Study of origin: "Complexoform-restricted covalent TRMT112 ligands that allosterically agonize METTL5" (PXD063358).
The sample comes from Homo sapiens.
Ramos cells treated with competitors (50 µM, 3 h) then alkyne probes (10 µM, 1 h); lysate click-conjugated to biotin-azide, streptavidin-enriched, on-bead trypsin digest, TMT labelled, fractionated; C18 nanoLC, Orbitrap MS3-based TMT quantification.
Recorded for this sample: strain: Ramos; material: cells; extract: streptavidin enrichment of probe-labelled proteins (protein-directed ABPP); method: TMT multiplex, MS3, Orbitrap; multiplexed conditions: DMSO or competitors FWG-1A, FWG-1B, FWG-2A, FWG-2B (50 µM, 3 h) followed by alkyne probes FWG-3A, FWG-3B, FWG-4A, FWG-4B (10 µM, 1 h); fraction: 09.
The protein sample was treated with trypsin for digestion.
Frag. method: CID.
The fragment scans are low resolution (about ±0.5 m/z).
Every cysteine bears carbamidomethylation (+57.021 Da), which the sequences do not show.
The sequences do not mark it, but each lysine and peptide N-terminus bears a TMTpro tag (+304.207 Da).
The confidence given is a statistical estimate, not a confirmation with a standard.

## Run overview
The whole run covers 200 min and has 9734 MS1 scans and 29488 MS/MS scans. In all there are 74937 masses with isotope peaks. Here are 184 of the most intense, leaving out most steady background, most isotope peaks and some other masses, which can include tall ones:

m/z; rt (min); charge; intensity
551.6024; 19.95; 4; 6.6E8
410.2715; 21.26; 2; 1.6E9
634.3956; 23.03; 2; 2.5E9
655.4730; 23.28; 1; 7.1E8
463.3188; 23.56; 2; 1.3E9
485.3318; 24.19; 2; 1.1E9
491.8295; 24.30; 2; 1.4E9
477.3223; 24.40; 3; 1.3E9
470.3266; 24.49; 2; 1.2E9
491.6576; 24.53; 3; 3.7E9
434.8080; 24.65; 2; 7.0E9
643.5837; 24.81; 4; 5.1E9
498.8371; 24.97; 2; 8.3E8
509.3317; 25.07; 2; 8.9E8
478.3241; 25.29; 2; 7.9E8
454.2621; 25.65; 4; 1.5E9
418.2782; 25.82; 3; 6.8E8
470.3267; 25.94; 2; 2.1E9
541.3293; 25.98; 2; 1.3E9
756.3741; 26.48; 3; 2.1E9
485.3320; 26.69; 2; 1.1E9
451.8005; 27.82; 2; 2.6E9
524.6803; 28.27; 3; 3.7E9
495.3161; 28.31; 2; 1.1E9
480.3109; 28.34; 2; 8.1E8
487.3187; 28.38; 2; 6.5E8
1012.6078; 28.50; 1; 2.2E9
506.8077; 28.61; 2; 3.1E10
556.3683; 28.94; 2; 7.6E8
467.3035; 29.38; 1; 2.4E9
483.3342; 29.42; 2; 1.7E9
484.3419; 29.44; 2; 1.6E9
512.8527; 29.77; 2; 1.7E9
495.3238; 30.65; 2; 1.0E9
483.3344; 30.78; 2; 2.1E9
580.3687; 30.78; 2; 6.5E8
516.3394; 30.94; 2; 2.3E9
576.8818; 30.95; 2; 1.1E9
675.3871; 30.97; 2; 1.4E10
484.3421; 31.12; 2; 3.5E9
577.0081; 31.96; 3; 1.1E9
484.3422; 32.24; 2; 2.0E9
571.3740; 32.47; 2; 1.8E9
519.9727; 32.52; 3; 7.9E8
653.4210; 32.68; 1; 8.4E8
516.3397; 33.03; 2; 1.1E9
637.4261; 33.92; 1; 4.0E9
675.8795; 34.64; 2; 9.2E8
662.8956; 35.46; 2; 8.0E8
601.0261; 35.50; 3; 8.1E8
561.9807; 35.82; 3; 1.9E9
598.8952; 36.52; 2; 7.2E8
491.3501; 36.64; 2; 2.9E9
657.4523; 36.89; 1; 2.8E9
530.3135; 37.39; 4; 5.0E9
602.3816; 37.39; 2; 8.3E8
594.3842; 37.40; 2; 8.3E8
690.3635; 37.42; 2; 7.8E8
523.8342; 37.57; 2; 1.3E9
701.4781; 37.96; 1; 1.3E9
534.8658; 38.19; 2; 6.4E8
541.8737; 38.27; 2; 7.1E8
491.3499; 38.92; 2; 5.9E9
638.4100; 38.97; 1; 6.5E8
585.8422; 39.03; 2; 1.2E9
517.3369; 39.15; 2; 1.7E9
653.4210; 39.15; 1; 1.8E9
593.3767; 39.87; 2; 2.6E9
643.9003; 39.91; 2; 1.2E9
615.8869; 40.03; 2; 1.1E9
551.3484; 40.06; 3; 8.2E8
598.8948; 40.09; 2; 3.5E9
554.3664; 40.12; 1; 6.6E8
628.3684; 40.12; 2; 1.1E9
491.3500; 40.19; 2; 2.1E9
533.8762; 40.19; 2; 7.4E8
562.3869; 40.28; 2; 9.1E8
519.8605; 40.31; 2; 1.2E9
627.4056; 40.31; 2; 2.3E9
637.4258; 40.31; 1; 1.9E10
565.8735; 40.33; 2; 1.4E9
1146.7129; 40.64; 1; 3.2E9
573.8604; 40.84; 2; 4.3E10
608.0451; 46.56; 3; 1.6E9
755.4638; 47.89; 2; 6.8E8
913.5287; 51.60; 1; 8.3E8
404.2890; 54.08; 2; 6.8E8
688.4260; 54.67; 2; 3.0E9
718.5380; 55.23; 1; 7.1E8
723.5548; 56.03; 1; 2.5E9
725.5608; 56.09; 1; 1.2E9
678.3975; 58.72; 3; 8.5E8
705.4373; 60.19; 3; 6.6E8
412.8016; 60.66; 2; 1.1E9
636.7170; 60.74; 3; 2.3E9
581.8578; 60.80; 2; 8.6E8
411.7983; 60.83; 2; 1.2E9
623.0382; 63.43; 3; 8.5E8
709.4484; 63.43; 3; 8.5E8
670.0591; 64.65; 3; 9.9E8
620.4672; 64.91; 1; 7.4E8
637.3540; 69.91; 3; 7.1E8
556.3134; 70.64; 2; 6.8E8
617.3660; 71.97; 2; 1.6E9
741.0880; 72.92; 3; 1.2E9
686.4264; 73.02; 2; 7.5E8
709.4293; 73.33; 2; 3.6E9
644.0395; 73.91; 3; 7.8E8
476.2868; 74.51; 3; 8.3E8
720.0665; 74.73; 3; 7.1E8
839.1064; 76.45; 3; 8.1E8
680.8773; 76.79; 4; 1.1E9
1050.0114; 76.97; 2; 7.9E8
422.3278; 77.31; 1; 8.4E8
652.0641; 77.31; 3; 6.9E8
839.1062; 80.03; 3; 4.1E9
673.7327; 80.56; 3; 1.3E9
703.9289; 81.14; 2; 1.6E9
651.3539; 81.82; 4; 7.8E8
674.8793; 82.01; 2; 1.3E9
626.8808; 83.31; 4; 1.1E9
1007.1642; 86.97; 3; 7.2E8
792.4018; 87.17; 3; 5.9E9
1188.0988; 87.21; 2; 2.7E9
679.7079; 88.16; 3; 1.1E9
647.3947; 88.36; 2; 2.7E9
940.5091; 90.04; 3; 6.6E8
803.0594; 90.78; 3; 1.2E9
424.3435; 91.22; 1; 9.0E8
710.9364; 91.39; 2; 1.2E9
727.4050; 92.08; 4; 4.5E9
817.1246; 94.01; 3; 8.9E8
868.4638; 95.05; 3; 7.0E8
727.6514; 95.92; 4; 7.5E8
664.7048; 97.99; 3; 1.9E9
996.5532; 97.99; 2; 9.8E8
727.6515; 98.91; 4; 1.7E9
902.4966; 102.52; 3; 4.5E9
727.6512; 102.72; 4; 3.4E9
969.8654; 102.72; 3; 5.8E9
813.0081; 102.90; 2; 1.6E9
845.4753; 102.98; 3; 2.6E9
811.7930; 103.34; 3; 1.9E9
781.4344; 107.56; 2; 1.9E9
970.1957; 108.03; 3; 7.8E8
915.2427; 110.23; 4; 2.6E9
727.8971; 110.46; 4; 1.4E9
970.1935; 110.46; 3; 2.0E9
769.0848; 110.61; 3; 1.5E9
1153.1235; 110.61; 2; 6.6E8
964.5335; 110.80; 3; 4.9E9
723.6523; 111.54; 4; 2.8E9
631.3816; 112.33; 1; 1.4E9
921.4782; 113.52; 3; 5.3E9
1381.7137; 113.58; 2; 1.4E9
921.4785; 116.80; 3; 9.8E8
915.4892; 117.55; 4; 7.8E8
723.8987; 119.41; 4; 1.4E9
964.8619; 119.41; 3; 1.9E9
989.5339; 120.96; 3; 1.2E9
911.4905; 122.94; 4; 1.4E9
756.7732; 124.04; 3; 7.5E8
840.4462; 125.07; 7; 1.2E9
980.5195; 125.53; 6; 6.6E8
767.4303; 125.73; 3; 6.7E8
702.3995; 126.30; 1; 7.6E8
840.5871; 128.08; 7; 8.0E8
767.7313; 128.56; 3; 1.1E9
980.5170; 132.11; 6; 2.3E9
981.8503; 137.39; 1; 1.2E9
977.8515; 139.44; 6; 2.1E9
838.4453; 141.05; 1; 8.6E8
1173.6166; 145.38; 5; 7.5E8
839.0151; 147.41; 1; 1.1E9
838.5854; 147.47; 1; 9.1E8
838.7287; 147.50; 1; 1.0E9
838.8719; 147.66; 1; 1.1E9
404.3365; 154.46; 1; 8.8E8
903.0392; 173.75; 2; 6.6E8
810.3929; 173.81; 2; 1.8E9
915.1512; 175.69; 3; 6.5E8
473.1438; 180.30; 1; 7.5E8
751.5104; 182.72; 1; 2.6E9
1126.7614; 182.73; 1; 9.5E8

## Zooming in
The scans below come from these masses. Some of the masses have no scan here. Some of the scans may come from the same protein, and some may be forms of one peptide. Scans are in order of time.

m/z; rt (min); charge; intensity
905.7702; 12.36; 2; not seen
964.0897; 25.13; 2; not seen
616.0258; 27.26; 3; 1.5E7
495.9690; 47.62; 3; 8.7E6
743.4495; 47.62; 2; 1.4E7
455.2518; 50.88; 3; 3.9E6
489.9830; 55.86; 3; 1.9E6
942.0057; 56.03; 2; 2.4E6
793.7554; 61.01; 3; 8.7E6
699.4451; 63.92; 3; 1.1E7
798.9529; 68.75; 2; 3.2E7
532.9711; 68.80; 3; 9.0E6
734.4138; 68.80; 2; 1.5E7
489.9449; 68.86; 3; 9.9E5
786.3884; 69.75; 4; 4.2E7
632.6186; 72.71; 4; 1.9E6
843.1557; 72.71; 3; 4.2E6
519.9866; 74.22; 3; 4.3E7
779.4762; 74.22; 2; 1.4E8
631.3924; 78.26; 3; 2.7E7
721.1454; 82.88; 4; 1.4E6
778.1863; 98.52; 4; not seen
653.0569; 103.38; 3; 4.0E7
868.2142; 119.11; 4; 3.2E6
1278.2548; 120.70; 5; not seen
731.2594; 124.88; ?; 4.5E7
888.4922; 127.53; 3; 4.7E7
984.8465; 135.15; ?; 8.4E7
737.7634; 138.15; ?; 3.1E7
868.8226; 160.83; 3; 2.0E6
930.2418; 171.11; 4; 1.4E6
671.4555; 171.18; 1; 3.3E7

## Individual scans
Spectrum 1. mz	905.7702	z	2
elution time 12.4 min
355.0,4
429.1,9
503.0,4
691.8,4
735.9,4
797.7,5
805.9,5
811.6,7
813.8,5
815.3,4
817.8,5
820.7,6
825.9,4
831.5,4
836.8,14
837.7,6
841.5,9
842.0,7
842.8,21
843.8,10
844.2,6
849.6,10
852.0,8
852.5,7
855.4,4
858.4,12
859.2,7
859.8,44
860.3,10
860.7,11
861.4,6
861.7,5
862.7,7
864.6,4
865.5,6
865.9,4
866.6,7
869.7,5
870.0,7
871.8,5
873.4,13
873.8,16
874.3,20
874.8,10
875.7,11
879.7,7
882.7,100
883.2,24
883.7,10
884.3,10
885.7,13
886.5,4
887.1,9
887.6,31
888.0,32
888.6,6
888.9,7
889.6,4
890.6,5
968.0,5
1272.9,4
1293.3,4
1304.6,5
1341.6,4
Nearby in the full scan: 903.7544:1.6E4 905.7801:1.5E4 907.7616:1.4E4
Call: unassigned

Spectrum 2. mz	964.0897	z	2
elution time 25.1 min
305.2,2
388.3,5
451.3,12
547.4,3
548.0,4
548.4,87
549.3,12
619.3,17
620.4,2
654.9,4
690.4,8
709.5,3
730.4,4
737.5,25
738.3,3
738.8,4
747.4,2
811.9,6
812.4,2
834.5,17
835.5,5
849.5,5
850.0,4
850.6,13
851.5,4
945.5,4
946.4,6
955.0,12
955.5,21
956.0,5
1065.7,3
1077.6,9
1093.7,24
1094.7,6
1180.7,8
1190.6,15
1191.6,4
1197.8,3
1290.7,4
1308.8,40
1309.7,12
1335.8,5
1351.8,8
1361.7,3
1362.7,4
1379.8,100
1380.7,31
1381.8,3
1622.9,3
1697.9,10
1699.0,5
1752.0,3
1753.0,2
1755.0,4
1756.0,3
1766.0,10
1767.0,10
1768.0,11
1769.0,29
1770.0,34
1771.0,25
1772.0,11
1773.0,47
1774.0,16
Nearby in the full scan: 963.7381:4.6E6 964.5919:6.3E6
Call: KLNESQAPK - 99%
Source protein: Immunoglobulin G-binding protein A (spa, P38507, Staphylococcus aureus), a common contaminant
Matched peaks:
mz,ion
1379.8,b7
548.4,y2
1308.8,b6
1380.7,b7 M+1
737.5,b1
1093.7,b4
834.5,y5
619.3,y3
1190.6,y8
850.6,b2
1309.7,b6 M+1
451.3,y1
549.3,y2 M+1
955.0,parent-H2O++
1077.6,y7
1351.8,a7
1180.7,b5
690.4,b7++
1094.7,b4 M+1
835.5,y5 M+1
1290.7,b6-H2O
1191.6,y8 M+1
1362.7,b7-NH3
654.9,b6++
851.5,b2 M+1
945.5,y6-H2O
730.4,y4-NH3
1361.7,b7-H2O
547.4,b4++
709.5,a1
1065.7,a4
738.3,b1 M+1
620.4,y3 M+1
747.4,y4

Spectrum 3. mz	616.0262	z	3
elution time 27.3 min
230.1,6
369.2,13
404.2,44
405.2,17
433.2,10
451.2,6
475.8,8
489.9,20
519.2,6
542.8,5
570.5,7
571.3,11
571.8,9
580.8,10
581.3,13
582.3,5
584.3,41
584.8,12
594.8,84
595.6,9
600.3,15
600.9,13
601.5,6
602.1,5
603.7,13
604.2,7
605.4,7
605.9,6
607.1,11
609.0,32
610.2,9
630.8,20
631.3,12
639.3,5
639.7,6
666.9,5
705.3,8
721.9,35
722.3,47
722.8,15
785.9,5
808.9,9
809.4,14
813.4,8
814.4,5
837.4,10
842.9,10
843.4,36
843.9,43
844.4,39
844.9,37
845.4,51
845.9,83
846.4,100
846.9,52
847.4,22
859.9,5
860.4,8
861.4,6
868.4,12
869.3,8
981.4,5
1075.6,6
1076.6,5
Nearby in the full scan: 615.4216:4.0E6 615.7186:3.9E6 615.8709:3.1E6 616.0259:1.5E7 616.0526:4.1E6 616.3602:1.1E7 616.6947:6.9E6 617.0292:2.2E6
Call: KQIYSVDQTR - 90%
Source protein: 1-phosphatidylinositol 4,5-bisphosphate phosphodiesterase gamma-2 (PLCG2, P16885)
Matched peaks:
mz,ion
722.3,b7++
404.2,y3
489.9,b3++
369.2,b1++
868.4,y7
571.3,b4++
433.2,b2++
837.4,a2
705.3,y6
869.3,y7 M+1
519.2,y4
605.9,b5-H2O++
785.9,b8++
981.4,y8

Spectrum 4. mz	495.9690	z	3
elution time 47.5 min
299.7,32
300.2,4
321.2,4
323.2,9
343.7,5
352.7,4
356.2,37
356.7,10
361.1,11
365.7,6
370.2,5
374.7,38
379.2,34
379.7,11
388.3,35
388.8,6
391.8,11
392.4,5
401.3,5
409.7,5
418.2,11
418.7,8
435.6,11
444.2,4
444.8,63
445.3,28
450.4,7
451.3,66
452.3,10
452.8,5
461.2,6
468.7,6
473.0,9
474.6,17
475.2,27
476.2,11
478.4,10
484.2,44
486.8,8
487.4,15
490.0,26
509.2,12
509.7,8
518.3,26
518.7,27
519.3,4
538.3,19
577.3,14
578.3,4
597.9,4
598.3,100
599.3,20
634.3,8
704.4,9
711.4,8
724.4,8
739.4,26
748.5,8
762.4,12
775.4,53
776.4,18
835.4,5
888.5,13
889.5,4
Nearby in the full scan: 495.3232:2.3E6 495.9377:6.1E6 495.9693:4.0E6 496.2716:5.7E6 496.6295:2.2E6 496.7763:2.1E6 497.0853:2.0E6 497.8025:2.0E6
Call: LAAGSAIM(+15.99)K - 99%
Source protein: Sister chromatid cohesion protein PDS5 homolog A (PDS5A, Q29RF7)
Matched peaks:
mz,ion
598.3,y2
451.3,y1
444.8,b7++
775.4,b6
356.2,y3++
388.3,b6++
379.2,b6-H2O++
299.7,y2++
518.3,b8++
599.3,y2 M+1
776.4,b6 M+1
888.5,b7
418.2,b1
391.8,y4++
452.3,y1 M+1
704.4,b5
711.4,y3
343.7,b5-H2O++
889.5,b7 M+1
352.7,b5++

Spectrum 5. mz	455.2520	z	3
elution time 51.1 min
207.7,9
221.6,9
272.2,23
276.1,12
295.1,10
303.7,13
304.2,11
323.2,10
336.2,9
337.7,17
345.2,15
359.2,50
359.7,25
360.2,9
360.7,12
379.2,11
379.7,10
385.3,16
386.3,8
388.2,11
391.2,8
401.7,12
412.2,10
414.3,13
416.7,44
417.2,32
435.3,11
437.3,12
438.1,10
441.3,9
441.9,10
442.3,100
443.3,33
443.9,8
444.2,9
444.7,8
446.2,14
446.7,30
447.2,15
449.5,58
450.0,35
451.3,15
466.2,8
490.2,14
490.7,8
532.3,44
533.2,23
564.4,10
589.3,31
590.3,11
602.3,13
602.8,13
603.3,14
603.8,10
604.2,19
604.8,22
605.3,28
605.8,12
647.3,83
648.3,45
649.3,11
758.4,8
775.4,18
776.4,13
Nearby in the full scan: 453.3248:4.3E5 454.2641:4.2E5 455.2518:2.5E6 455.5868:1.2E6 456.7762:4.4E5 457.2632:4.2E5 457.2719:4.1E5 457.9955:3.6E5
Call: HFQDFIPR - 99%
Source protein: Transmembrane protein 135 (TMEM135, Q86UB9)
Matched peaks:
mz,ion
442.3,b1
647.3,y5
449.5,parent-H2O+++
359.2,b3++
648.3,y5 M+1
416.7,b4++
532.3,y4
443.3,b1 M+1
589.3,b2
272.2,y2
775.4,y6
385.3,y3
490.2,b5++
414.3,a1
590.3,b2 M+1
388.2,y6++
295.1,b2++
221.6,b1++

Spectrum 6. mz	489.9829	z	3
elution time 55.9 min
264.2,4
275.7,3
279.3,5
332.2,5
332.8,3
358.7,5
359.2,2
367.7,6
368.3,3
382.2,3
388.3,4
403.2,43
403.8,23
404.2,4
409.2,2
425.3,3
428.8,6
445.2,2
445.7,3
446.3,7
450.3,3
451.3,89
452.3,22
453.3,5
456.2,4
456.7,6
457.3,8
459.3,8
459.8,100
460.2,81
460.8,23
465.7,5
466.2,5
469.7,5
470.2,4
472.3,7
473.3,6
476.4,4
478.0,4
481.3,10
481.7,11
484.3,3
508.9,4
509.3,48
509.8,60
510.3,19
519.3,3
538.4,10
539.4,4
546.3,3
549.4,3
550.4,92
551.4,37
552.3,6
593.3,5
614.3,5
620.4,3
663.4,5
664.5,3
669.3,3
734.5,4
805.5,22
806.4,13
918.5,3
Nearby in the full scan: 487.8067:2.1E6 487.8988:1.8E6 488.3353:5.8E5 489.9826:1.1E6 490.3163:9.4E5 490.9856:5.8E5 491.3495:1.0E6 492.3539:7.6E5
Call: TLSQAIVK - 98%
Source protein: U2 snRNP-associated SURP motif-containing protein (U2SURP, O15042)
Matched peaks:
mz,ion
459.8,b6++
550.4,y2
451.3,y1
509.8,b7++
403.2,b5++
551.4,y2 M+1
805.5,b5
452.3,y1 M+1
806.4,b5 M+1
663.4,y3
519.3,b2
664.5,y3 M+1
918.5,b6

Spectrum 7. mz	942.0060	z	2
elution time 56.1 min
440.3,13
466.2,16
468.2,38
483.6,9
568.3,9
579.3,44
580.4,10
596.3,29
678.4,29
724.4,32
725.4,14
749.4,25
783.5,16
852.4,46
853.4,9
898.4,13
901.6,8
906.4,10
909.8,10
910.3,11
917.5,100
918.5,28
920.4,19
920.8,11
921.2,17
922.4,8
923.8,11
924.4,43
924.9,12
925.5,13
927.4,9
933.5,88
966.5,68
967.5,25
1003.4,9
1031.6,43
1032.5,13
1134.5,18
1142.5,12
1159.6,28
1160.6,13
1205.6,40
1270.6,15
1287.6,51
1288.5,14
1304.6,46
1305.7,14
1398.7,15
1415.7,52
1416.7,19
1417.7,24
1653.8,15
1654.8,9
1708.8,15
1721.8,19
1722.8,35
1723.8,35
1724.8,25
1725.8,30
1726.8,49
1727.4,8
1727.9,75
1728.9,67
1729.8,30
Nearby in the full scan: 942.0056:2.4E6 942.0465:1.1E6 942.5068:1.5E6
Call: YQQQNPAAVLYQR - 99%
Source protein: Nuclear factor of activated T-cells, cytoplasmic 2 (NFATC2, Q13469)
Matched peaks:
mz,ion
917.5,y8
933.5,parent-H2O++
966.5,b5
1415.7,y12
1287.6,y11
1304.6,b9
852.4,b4
579.3,y4
1031.6,y9
1205.6,b8
468.2,b1
724.4,b3
596.3,b2
678.4,y5
918.5,y8 M+1
1159.6,y10
967.5,b5 M+1
749.4,y6
1417.7,b10
1416.7,y12 M+1
1134.5,b7
466.2,y3
1708.8,b12
1270.6,y11-NH3
1398.7,y12-NH3
1305.7,b9 M+1
725.4,b3 M+1
1288.5,y11 M+1
1160.6,y10 M+1
440.3,a1
1032.5,y9 M+1
1142.5,y10-NH3
580.4,y4 M+1
853.4,b4 M+1
568.3,a2

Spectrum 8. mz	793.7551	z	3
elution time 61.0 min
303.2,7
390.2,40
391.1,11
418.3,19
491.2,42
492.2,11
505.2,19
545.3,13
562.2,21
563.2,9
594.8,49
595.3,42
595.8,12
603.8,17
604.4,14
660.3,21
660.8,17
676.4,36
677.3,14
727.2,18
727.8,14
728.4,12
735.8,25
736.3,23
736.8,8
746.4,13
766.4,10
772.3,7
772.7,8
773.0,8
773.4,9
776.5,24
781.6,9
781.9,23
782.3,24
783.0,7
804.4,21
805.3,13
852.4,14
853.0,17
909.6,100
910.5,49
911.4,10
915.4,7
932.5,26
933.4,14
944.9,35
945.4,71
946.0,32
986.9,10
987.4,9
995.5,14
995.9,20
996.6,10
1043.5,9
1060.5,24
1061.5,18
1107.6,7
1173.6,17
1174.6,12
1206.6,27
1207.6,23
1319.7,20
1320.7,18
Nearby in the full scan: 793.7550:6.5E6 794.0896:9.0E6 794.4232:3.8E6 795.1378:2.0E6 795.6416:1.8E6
Call: LSPGSYPTVIQQQNATSQR - 99%
Source protein: Nuclear factor of activated T-cells, cytoplasmic 2 (NFATC2, Q13469)
Matched peaks:
mz,ion
909.6,b14++ or b6
945.4,b15++
594.8,b9-H2O++
491.2,y4
390.2,y3
676.4,y6
1206.6,b9
932.5,y8
735.8,y13++
1060.5,y9
1207.6,b9 M+1
804.4,y7
660.3,b10++
562.2,y5
1319.7,b10
505.2,b2
418.3,b1
1061.5,y9 M+1
1320.7,b10 M+1
1173.6,y10
603.8,b9++
677.3,y6 M+1
995.5,b16++
933.4,y8 M+1
545.3,y5-NH3
805.3,y7 M+1
746.4,b5
1174.6,y10 M+1
492.2,y4 M+1
391.1,y3 M+1
1043.5,y9-NH3
563.2,y5 M+1
303.2,y2
1107.6,b8
915.4,y8-NH3

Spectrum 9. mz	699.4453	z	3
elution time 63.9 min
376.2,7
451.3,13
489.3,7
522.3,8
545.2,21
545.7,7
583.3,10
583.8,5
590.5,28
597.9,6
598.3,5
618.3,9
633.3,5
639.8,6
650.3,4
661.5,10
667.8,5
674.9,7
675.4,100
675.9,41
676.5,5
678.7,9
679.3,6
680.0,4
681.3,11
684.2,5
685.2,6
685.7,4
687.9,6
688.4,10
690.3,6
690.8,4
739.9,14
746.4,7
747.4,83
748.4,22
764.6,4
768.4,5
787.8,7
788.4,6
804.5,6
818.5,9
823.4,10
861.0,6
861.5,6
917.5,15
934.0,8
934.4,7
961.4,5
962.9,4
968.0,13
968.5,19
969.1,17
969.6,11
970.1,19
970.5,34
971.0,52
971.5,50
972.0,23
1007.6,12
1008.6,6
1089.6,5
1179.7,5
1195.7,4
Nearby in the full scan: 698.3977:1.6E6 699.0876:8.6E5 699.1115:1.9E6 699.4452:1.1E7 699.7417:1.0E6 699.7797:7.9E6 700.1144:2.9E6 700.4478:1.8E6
Call: AIESLVKPQAK - 99%
Source protein: Sterol regulatory element-binding protein 2 (SREBF2, Q12772)
Matched peaks:
mz,ion
675.4,b7++
747.4,y4
590.5,y5++ or a3
748.4,y4 M+1
917.5,b6
739.9,y8++
451.3,y1
823.4,b10++
818.5,b5
618.3,b3
522.3,y2
489.3,b2
376.2,b1
861.0,y10++
804.5,y9++
639.8,y6++
1179.7,y5
650.3,y3

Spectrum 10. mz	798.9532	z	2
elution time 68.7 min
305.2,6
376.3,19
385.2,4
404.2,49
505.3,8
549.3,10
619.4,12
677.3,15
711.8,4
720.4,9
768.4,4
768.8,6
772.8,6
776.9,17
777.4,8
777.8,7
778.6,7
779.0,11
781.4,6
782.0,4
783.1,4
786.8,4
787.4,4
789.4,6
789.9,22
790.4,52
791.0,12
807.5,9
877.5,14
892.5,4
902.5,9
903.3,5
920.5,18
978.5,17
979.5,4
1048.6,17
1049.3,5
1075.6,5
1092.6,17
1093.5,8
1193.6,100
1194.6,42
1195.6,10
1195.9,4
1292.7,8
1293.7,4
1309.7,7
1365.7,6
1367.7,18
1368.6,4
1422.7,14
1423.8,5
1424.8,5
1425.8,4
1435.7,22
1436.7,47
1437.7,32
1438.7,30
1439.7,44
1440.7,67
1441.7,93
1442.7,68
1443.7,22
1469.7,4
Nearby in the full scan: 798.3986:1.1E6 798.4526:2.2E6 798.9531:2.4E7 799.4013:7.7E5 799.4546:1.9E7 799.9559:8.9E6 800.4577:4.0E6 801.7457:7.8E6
Call: VTNTSIQFNLR - 99%
Source protein: Patatin-like phospholipase domain-containing protein 2 (PNPLA2, Q96AD5)
Matched peaks:
mz,ion
1193.6,y10
790.4,y6
404.2,b1
1194.6,y10 M+1
789.9,parent-H2O++
376.3,a1
920.5,b6
1092.6,y9
1048.6,b7
978.5,y8
677.3,y5
877.5,y7
1422.7,b10
619.4,b3
549.3,y4
807.5,b5
720.4,b4
902.5,b6-H2O
1292.7,b9-NH3
505.3,b2
1093.5,y9 M+1
1309.7,b9
789.4,b5-H2O
1075.6,y9-NH3
1423.8,b10 M+1
903.3,b6-H2O M+1
892.5,a6
385.2,y3-NH3
1293.7,b9-NH3 M+1
979.5,y8 M+1

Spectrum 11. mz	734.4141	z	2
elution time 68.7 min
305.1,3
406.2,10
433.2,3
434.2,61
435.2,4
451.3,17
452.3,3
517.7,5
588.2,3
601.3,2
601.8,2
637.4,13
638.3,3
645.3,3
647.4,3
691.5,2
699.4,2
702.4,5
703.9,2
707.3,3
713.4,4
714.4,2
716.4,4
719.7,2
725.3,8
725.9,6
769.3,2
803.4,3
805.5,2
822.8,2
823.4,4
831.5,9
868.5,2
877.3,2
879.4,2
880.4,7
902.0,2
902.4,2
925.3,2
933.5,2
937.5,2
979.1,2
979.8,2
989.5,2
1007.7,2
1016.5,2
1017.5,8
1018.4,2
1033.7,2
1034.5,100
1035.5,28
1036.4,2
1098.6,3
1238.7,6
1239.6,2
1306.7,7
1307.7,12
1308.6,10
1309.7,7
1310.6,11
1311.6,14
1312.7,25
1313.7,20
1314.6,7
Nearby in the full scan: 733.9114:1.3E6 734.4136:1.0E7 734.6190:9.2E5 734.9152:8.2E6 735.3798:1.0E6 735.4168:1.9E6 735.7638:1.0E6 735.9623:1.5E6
Call: EPGGWWK - 99%
Source protein: 1-phosphatidylinositol 4,5-bisphosphate phosphodiesterase gamma-2 (PLCG2, P16885)
Matched peaks:
mz,ion
1034.5,y6
434.2,b1
1035.5,y6 M+1
451.3,y1
637.4,y2
406.2,a1
831.5,b5
1017.5,b6
880.4,y4
517.7,y6++
435.2,b1 M+1
823.4,y3
645.3,b4
803.4,a5
452.3,y1 M+1
638.3,y2 M+1
433.2,y1-H2O
588.2,b3
937.5,y5
1018.4,b6 M+1

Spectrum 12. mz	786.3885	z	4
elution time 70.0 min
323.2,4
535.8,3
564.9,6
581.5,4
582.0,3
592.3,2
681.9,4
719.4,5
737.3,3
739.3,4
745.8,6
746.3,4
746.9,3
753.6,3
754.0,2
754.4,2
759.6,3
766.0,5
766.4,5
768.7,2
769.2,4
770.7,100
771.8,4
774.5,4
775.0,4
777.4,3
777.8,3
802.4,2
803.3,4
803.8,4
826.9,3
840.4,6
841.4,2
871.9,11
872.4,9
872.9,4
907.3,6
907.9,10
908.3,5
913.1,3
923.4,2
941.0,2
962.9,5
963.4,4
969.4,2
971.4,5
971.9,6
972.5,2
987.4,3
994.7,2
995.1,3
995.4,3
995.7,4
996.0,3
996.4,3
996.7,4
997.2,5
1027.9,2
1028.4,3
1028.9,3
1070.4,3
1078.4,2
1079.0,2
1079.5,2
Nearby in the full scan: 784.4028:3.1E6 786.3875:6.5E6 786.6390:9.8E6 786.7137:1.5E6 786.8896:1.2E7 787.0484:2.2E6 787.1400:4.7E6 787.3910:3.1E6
Call: unidentified

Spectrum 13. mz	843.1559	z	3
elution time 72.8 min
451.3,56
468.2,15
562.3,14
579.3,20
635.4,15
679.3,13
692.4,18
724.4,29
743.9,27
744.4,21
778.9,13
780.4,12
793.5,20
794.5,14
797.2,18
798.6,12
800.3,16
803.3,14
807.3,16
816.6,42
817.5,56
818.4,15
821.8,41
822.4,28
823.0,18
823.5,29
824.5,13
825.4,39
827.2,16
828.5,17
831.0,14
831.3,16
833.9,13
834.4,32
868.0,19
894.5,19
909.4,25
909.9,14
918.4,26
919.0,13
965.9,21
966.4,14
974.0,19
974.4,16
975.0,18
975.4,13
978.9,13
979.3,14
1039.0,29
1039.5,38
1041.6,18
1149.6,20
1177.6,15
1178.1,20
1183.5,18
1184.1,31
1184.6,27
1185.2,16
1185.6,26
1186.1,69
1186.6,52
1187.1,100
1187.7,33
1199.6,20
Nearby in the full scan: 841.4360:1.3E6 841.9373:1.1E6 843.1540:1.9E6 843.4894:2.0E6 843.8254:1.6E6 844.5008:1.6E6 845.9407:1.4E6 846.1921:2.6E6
Call: YITNKEEFTTLQK - 99%
Source protein: Putative protein PLEKHA9 (PLEKHA8P1, O95397) (or a close relative)
Matched peaks:
mz,ion
451.3,y1
817.5,b8++
1039.5,b12++
743.9,b7++
918.4,b10++
793.5,y4
579.3,y2
868.0,b9++
894.5,y5
974.0,y11++
692.4,y3
1041.6,y6
468.2,b1

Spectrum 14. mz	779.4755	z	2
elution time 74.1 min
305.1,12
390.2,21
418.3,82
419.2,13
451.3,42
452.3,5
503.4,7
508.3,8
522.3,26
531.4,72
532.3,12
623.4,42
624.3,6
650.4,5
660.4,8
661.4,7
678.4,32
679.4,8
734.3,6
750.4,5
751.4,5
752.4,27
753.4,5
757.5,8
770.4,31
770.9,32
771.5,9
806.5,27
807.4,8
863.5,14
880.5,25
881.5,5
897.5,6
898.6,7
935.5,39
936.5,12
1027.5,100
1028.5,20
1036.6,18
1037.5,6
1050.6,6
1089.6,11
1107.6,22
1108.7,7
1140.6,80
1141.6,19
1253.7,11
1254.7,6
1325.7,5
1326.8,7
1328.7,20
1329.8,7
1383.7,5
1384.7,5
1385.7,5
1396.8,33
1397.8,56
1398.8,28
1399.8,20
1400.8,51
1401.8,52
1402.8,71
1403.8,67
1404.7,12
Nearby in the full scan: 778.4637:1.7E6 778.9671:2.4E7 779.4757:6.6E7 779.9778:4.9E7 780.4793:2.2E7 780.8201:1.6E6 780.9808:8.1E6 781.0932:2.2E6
Call: LLFLGSDGK - 95%
Source protein: Serine/threonine-protein kinase SMG1 (SMG1, Q96Q15)
Matched peaks:
mz,ion
1027.5,y7
418.3,b1
1140.6,y8
531.4,b2
623.4,y3
451.3,y1
935.5,b6
678.4,b3
770.4,parent-H2O++
880.5,y6
1107.6,b8
390.2,a1
1028.5,y7 M+1
1141.6,y8 M+1
863.5,y6-NH3
419.2,b1 M+1
532.3,b2 M+1
936.5,b6 M+1
1089.6,b8-H2O
679.4,b3 M+1
508.3,y2
660.4,b3-H2O
1108.7,b8 M+1
503.4,a2
1050.6,b7
624.3,y3 M+1
650.4,a3
452.3,y1 M+1
881.5,y6 M+1
750.4,y5-NH3

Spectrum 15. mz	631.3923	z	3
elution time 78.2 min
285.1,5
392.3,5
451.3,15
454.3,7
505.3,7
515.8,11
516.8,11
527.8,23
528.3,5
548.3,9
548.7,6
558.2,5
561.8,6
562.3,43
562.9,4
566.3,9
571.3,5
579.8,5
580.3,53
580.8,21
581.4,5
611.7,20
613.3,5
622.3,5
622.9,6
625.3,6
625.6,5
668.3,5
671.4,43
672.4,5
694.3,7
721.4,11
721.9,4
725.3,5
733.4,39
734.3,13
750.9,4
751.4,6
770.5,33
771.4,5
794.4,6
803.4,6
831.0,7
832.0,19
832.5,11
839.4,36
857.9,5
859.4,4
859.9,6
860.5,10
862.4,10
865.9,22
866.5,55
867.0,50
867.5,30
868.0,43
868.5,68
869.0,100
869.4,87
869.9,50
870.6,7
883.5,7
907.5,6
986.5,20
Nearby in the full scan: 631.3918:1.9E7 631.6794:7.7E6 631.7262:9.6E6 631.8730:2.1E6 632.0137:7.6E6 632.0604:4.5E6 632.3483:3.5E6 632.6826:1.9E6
Call: SILDEFKK - 99%
Source protein: 1-phosphatidylinositol 4,5-bisphosphate phosphodiesterase gamma-2 (PLCG2, P16885)
Matched peaks:
mz,ion
580.3,y4++
733.4,b4
451.3,y1
734.3,b4 M+1
515.8,y3++
721.4,b7++
862.4,b5
392.3,b1

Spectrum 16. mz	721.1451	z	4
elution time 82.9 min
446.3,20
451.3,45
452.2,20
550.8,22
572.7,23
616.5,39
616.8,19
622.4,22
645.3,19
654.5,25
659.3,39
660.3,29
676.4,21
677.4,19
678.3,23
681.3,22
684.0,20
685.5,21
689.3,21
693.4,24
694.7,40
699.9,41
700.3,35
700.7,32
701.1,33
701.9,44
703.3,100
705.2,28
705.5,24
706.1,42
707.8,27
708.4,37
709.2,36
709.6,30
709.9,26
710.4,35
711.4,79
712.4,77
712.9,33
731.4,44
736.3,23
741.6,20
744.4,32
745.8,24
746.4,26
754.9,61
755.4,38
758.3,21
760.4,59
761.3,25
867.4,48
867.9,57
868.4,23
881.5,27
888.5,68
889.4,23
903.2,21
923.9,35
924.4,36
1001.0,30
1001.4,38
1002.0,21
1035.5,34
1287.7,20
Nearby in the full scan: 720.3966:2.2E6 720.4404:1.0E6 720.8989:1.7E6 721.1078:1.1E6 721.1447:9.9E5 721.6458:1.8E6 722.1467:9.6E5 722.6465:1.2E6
Call: VIVQHPETVGSGPQLFQTFTVHR - 99%
Source protein: SH3KBP1-binding protein 1 (SHKBP1, Q8TBC3) (or a close relative)
Matched peaks:
mz,ion
888.5,y7
754.9,b12++
760.4,y6
867.9,b14++
659.3,y5
616.5,b3
1001.4,y18++
924.4,b15++
1035.5,y8
744.4,b4
881.5,b5
746.4,b12-NH3++ or b12-H2O++
654.5,b9++
761.3,y6 M+1
889.4,y7 M+1
903.2,b22+++

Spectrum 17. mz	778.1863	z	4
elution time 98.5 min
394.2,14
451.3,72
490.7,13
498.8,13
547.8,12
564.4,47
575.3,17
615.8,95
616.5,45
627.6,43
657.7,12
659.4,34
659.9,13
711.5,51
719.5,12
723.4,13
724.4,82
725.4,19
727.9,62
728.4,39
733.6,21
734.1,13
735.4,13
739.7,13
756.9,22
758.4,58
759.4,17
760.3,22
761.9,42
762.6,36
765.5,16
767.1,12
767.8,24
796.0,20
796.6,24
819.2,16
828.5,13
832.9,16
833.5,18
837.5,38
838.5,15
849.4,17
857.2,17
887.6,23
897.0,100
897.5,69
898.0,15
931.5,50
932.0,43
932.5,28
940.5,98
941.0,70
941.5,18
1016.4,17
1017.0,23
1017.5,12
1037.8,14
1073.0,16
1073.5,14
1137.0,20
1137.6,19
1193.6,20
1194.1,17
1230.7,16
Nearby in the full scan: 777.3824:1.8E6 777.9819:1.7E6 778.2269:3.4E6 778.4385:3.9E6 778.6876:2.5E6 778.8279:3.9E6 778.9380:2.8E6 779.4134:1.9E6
Call: HLQTITLDNNPLQSPPAQICIK - 99%
Source protein: DISP complex protein LRCH3 (LRCH3, Q96II8)
Matched peaks:
mz,ion
897.0,b13++
940.5,b14++
615.8,y8++
724.4,y3
451.3,y1
727.9,b10++
931.5,b14-H2O++
564.4,y2
837.5,y4
659.4,y9++
1193.6,b19++
725.4,y3 M+1
1230.7,y8
1073.0,b17++
838.5,y4 M+1
1037.8,b16++
723.4,y10++
828.5,y12++

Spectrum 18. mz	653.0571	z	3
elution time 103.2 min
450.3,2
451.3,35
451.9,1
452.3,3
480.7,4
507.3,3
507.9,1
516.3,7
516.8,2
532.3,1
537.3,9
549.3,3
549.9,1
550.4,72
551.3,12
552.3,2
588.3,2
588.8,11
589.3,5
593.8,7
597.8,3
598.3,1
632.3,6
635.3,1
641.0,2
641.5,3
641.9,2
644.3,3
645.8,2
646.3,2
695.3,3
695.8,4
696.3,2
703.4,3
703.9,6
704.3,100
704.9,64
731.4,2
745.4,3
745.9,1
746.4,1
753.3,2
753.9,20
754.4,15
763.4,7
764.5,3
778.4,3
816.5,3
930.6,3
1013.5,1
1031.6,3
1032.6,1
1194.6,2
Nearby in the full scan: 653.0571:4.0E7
Call: GILDLNTYNVVK - 99%
Source protein: 1-phosphatidylinositol 4,5-bisphosphate phosphodiesterase gamma-2 (PLCG2, P16885)
Matched peaks:
mz,ion
704.3,b10++
550.4,y2
451.3,y1
753.9,b11++
551.3,y2 M+1
588.8,b8-H2O++
763.4,y4
516.3,b7++
597.8,b8++
930.6,b6
507.3,b7-H2O++
816.5,b5
1031.6,b7
764.5,y4 M+1
703.4,b4
645.8,b9-H2O++
1194.6,b8
1032.6,b7 M+1

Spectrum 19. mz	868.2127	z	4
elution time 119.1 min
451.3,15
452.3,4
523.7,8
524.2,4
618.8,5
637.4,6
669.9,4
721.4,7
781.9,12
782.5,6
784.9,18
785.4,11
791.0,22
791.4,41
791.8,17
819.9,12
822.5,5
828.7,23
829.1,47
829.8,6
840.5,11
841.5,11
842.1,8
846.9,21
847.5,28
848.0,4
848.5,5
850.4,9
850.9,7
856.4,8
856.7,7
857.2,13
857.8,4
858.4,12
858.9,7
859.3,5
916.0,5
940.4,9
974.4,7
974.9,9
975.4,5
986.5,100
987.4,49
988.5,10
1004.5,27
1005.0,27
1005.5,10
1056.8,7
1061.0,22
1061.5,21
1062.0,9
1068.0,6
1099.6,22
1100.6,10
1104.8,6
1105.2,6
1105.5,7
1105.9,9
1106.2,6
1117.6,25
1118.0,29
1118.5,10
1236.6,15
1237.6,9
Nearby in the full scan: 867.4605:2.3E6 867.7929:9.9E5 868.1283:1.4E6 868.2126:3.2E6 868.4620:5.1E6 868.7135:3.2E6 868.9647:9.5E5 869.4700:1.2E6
Call: FNKEQQNAFYEILHLPNLTEEQR - 99%
Source protein: Immunoglobulin G-binding protein A (spa, P38507, Staphylococcus aureus), a common contaminant
Matched peaks:
mz,ion
986.5,y8
987.4,y8 M+1
829.1,b15+++
791.4,b14+++
1118.0,b13++
1004.5,b11++
1061.0,b12++
1099.6,y9
784.9,b8++
1236.6,y10 or y20++
781.9,y19+++
1100.6,y9 M+1
618.8,y10++

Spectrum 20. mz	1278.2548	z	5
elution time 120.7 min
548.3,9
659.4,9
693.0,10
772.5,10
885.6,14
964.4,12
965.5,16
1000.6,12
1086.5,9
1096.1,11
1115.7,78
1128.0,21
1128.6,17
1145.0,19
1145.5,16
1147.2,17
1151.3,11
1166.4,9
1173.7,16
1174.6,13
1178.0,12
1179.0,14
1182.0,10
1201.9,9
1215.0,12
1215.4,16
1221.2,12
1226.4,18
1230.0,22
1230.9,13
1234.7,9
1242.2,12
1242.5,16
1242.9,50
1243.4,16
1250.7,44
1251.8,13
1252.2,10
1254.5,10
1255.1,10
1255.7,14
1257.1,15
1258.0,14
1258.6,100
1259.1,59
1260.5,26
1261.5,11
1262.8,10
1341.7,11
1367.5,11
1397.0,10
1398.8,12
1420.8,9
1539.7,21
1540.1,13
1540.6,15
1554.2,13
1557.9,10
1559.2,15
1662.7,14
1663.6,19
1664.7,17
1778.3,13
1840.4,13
Call: unknown

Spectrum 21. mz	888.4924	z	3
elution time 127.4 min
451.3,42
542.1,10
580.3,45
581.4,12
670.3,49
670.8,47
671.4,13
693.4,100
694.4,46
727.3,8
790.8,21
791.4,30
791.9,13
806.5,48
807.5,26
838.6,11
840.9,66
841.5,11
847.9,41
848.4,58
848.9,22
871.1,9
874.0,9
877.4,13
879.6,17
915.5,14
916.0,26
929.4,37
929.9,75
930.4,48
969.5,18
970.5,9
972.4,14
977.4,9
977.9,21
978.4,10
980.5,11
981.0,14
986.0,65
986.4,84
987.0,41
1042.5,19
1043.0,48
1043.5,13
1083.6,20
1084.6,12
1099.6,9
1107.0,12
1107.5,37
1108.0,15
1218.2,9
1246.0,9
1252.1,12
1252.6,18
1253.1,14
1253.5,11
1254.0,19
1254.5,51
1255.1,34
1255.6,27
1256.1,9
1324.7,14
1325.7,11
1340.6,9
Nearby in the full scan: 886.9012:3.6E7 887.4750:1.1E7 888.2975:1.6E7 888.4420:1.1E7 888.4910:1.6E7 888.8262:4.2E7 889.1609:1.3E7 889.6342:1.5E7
Call: YRGPGIFEDLQNYILEK - 99%
Source protein: Thioredoxin-related transmembrane protein 4 (TMX4, Q9H1E5)
Matched peaks:
mz,ion
693.4,y3
986.4,b14++
929.9,b13++
848.4,b12++
670.3,b9++
806.5,y4
1043.0,b15++
694.4,y3 M+1
580.3,y2
451.3,y1
1107.5,b16++
791.4,b11++
807.5,y4 M+1
1083.6,y6
969.5,y5
915.5,y12++
1324.7,y8
1084.6,y6 M+1
581.4,y2 M+1
1325.7,y8 M+1
970.5,y5 M+1

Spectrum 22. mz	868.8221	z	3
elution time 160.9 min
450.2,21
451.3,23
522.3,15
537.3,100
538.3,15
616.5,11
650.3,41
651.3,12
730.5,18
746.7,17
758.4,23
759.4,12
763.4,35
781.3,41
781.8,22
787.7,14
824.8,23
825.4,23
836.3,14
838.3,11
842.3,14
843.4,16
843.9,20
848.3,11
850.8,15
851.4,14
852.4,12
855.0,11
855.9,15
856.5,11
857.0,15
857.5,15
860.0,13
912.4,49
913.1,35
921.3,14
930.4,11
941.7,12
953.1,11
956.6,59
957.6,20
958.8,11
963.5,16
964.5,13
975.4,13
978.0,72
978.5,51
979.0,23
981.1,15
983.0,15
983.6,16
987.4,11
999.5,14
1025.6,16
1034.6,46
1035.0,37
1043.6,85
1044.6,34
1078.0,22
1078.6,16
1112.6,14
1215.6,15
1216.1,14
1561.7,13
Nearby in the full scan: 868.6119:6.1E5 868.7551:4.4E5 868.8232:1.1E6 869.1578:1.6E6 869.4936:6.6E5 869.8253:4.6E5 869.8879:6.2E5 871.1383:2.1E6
Call: LVVGGLLSPEEDQSLLLSQFR - 99%
Source protein: Nucleolar complex protein 4 homolog (NOC4L, Q9BVI4)
Matched peaks:
mz,ion
537.3,y4
1043.6,b8
978.0,b16++
956.6,b7
912.4,b15-H2O++
1034.6,b17++
650.3,y5
781.3,y13++
763.4,y6
824.8,y14++
1078.0,b18++
450.2,y3
957.6,b7 M+1
730.5,b5
1025.6,b17-H2O++ or b8-H2O
963.5,y8
855.9,b14-H2O++
1215.6,b20++
538.3,y4 M+1
1561.7,y13
651.3,y5 M+1
616.5,b3

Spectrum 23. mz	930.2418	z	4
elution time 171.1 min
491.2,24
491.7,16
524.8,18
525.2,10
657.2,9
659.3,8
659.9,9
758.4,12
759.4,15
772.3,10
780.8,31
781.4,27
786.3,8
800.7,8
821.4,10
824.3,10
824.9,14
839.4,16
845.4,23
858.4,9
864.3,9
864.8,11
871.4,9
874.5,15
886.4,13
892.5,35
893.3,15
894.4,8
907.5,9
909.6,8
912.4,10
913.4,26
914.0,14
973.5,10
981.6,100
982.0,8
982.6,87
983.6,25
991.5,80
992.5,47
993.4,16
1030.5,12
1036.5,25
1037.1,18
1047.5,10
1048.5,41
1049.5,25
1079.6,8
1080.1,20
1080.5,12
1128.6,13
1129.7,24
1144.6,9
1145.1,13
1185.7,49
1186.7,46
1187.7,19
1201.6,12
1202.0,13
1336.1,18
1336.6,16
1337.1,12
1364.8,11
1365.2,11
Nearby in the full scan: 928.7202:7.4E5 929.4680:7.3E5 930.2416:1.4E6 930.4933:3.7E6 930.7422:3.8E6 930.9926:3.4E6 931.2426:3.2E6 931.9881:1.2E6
Call: LCADGAVGPATNESPGIDYVQIGFPPLLSIVSR - 90%
Source protein: Gem-associated protein 2 (GEMIN2, O14893)
Matched peaks:
mz,ion
981.6,y9
991.5,b7
1185.7,y11
992.5,b7 M+1
1186.7,y11 M+1
1048.5,b8
892.5,b6
780.8,b13++
1049.5,b8 M+1
1080.1,y20++
893.3,b6 M+1
874.5,b6-H2O
1128.6,y10
1030.5,b8-H2O
1201.6,y22++ or b21-H2O++
821.4,b5
973.5,b7-H2O
1144.6,y21++

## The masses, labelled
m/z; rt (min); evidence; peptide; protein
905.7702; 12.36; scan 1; not assigned; -
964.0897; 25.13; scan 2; KLNESQAPK; spa of Staphylococcus aureus, a contaminant
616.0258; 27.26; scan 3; KQIYSVDQTR; PLCG2
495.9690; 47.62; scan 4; LAAGSAIM(+15.99)K; PDS5A
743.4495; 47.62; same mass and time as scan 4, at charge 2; LAAGSAIM(+15.99)K; PDS5A
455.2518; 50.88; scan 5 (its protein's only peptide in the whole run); HFQDFIPR; TMEM135 (rests on one peptide)
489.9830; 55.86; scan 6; TLSQAIVK; U2SURP
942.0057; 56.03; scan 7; YQQQNPAAVLYQR; NFATC2
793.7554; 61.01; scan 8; LSPGSYPTVIQQQNATSQR; NFATC2
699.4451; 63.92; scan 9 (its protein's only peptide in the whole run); AIESLVKPQAK; SREBF2 (rests on one peptide)
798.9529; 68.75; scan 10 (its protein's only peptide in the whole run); VTNTSIQFNLR; PNPLA2 (rests on one peptide)
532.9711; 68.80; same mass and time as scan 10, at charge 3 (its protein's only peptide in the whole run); VTNTSIQFNLR; PNPLA2 (rests on one peptide)
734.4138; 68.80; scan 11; EPGGWWK; PLCG2
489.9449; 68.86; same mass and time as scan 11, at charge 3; EPGGWWK; PLCG2
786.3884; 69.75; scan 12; not assigned; -
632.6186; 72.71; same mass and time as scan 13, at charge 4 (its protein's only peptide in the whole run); YITNKEEFTTLQK; PLEKHA8P1 (or a close relative) (rests on one peptide)
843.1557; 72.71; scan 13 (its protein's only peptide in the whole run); YITNKEEFTTLQK; PLEKHA8P1 (or a close relative) (rests on one peptide)
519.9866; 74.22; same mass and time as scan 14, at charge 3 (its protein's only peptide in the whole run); LLFLGSDGK; SMG1 (rests on one peptide)
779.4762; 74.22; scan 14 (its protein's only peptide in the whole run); LLFLGSDGK; SMG1 (rests on one peptide)
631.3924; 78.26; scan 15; SILDEFKK; PLCG2
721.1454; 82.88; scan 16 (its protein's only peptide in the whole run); VIVQHPETVGSGPQLFQTFTVHR; SHKBP1 (or a close relative) (rests on one peptide)
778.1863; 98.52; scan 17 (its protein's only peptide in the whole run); HLQTITLDNNPLQSPPAQICIK; LRCH3 (rests on one peptide)
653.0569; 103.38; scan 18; GILDLNTYNVVK; PLCG2
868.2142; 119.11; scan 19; FNKEQQNAFYEILHLPNLTEEQR; spa of Staphylococcus aureus, a contaminant
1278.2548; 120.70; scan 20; not assigned; -
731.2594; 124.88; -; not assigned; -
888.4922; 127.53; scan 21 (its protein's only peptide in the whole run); YRGPGIFEDLQNYILEK; TMX4 (rests on one peptide)
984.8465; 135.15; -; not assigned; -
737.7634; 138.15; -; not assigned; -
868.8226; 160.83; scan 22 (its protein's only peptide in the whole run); LVVGGLLSPEEDQSLLLSQFR; NOC4L (rests on one peptide)
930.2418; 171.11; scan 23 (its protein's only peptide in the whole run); LCADGAVGPATNESPGIDYVQIGFPPLLSIVSR; GEMIN2 (rests on one peptide)
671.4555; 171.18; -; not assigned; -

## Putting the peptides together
- Scans 2 and 19: 2 peptides of Immunoglobulin G-binding protein A (spa, P38507, Staphylococcus aureus), a common contaminant. These scans cover residues 145-153 and 274-296 of its 508 residues.
- Scans 3, 11, 15 and 18: 4 peptides of 1-phosphatidylinositol 4,5-bisphosphate phosphodiesterase gamma-2 (PLCG2, P16885). These scans cover residues 148-157, 216-223, 802-808 and 851-862 of its 1265 residues.
- Scans 7 and 8: 2 peptides of Nuclear factor of activated T-cells, cytoplasmic 2 (NFATC2, Q13469). These scans cover residues 742-754 and 855-873 of its 925 residues.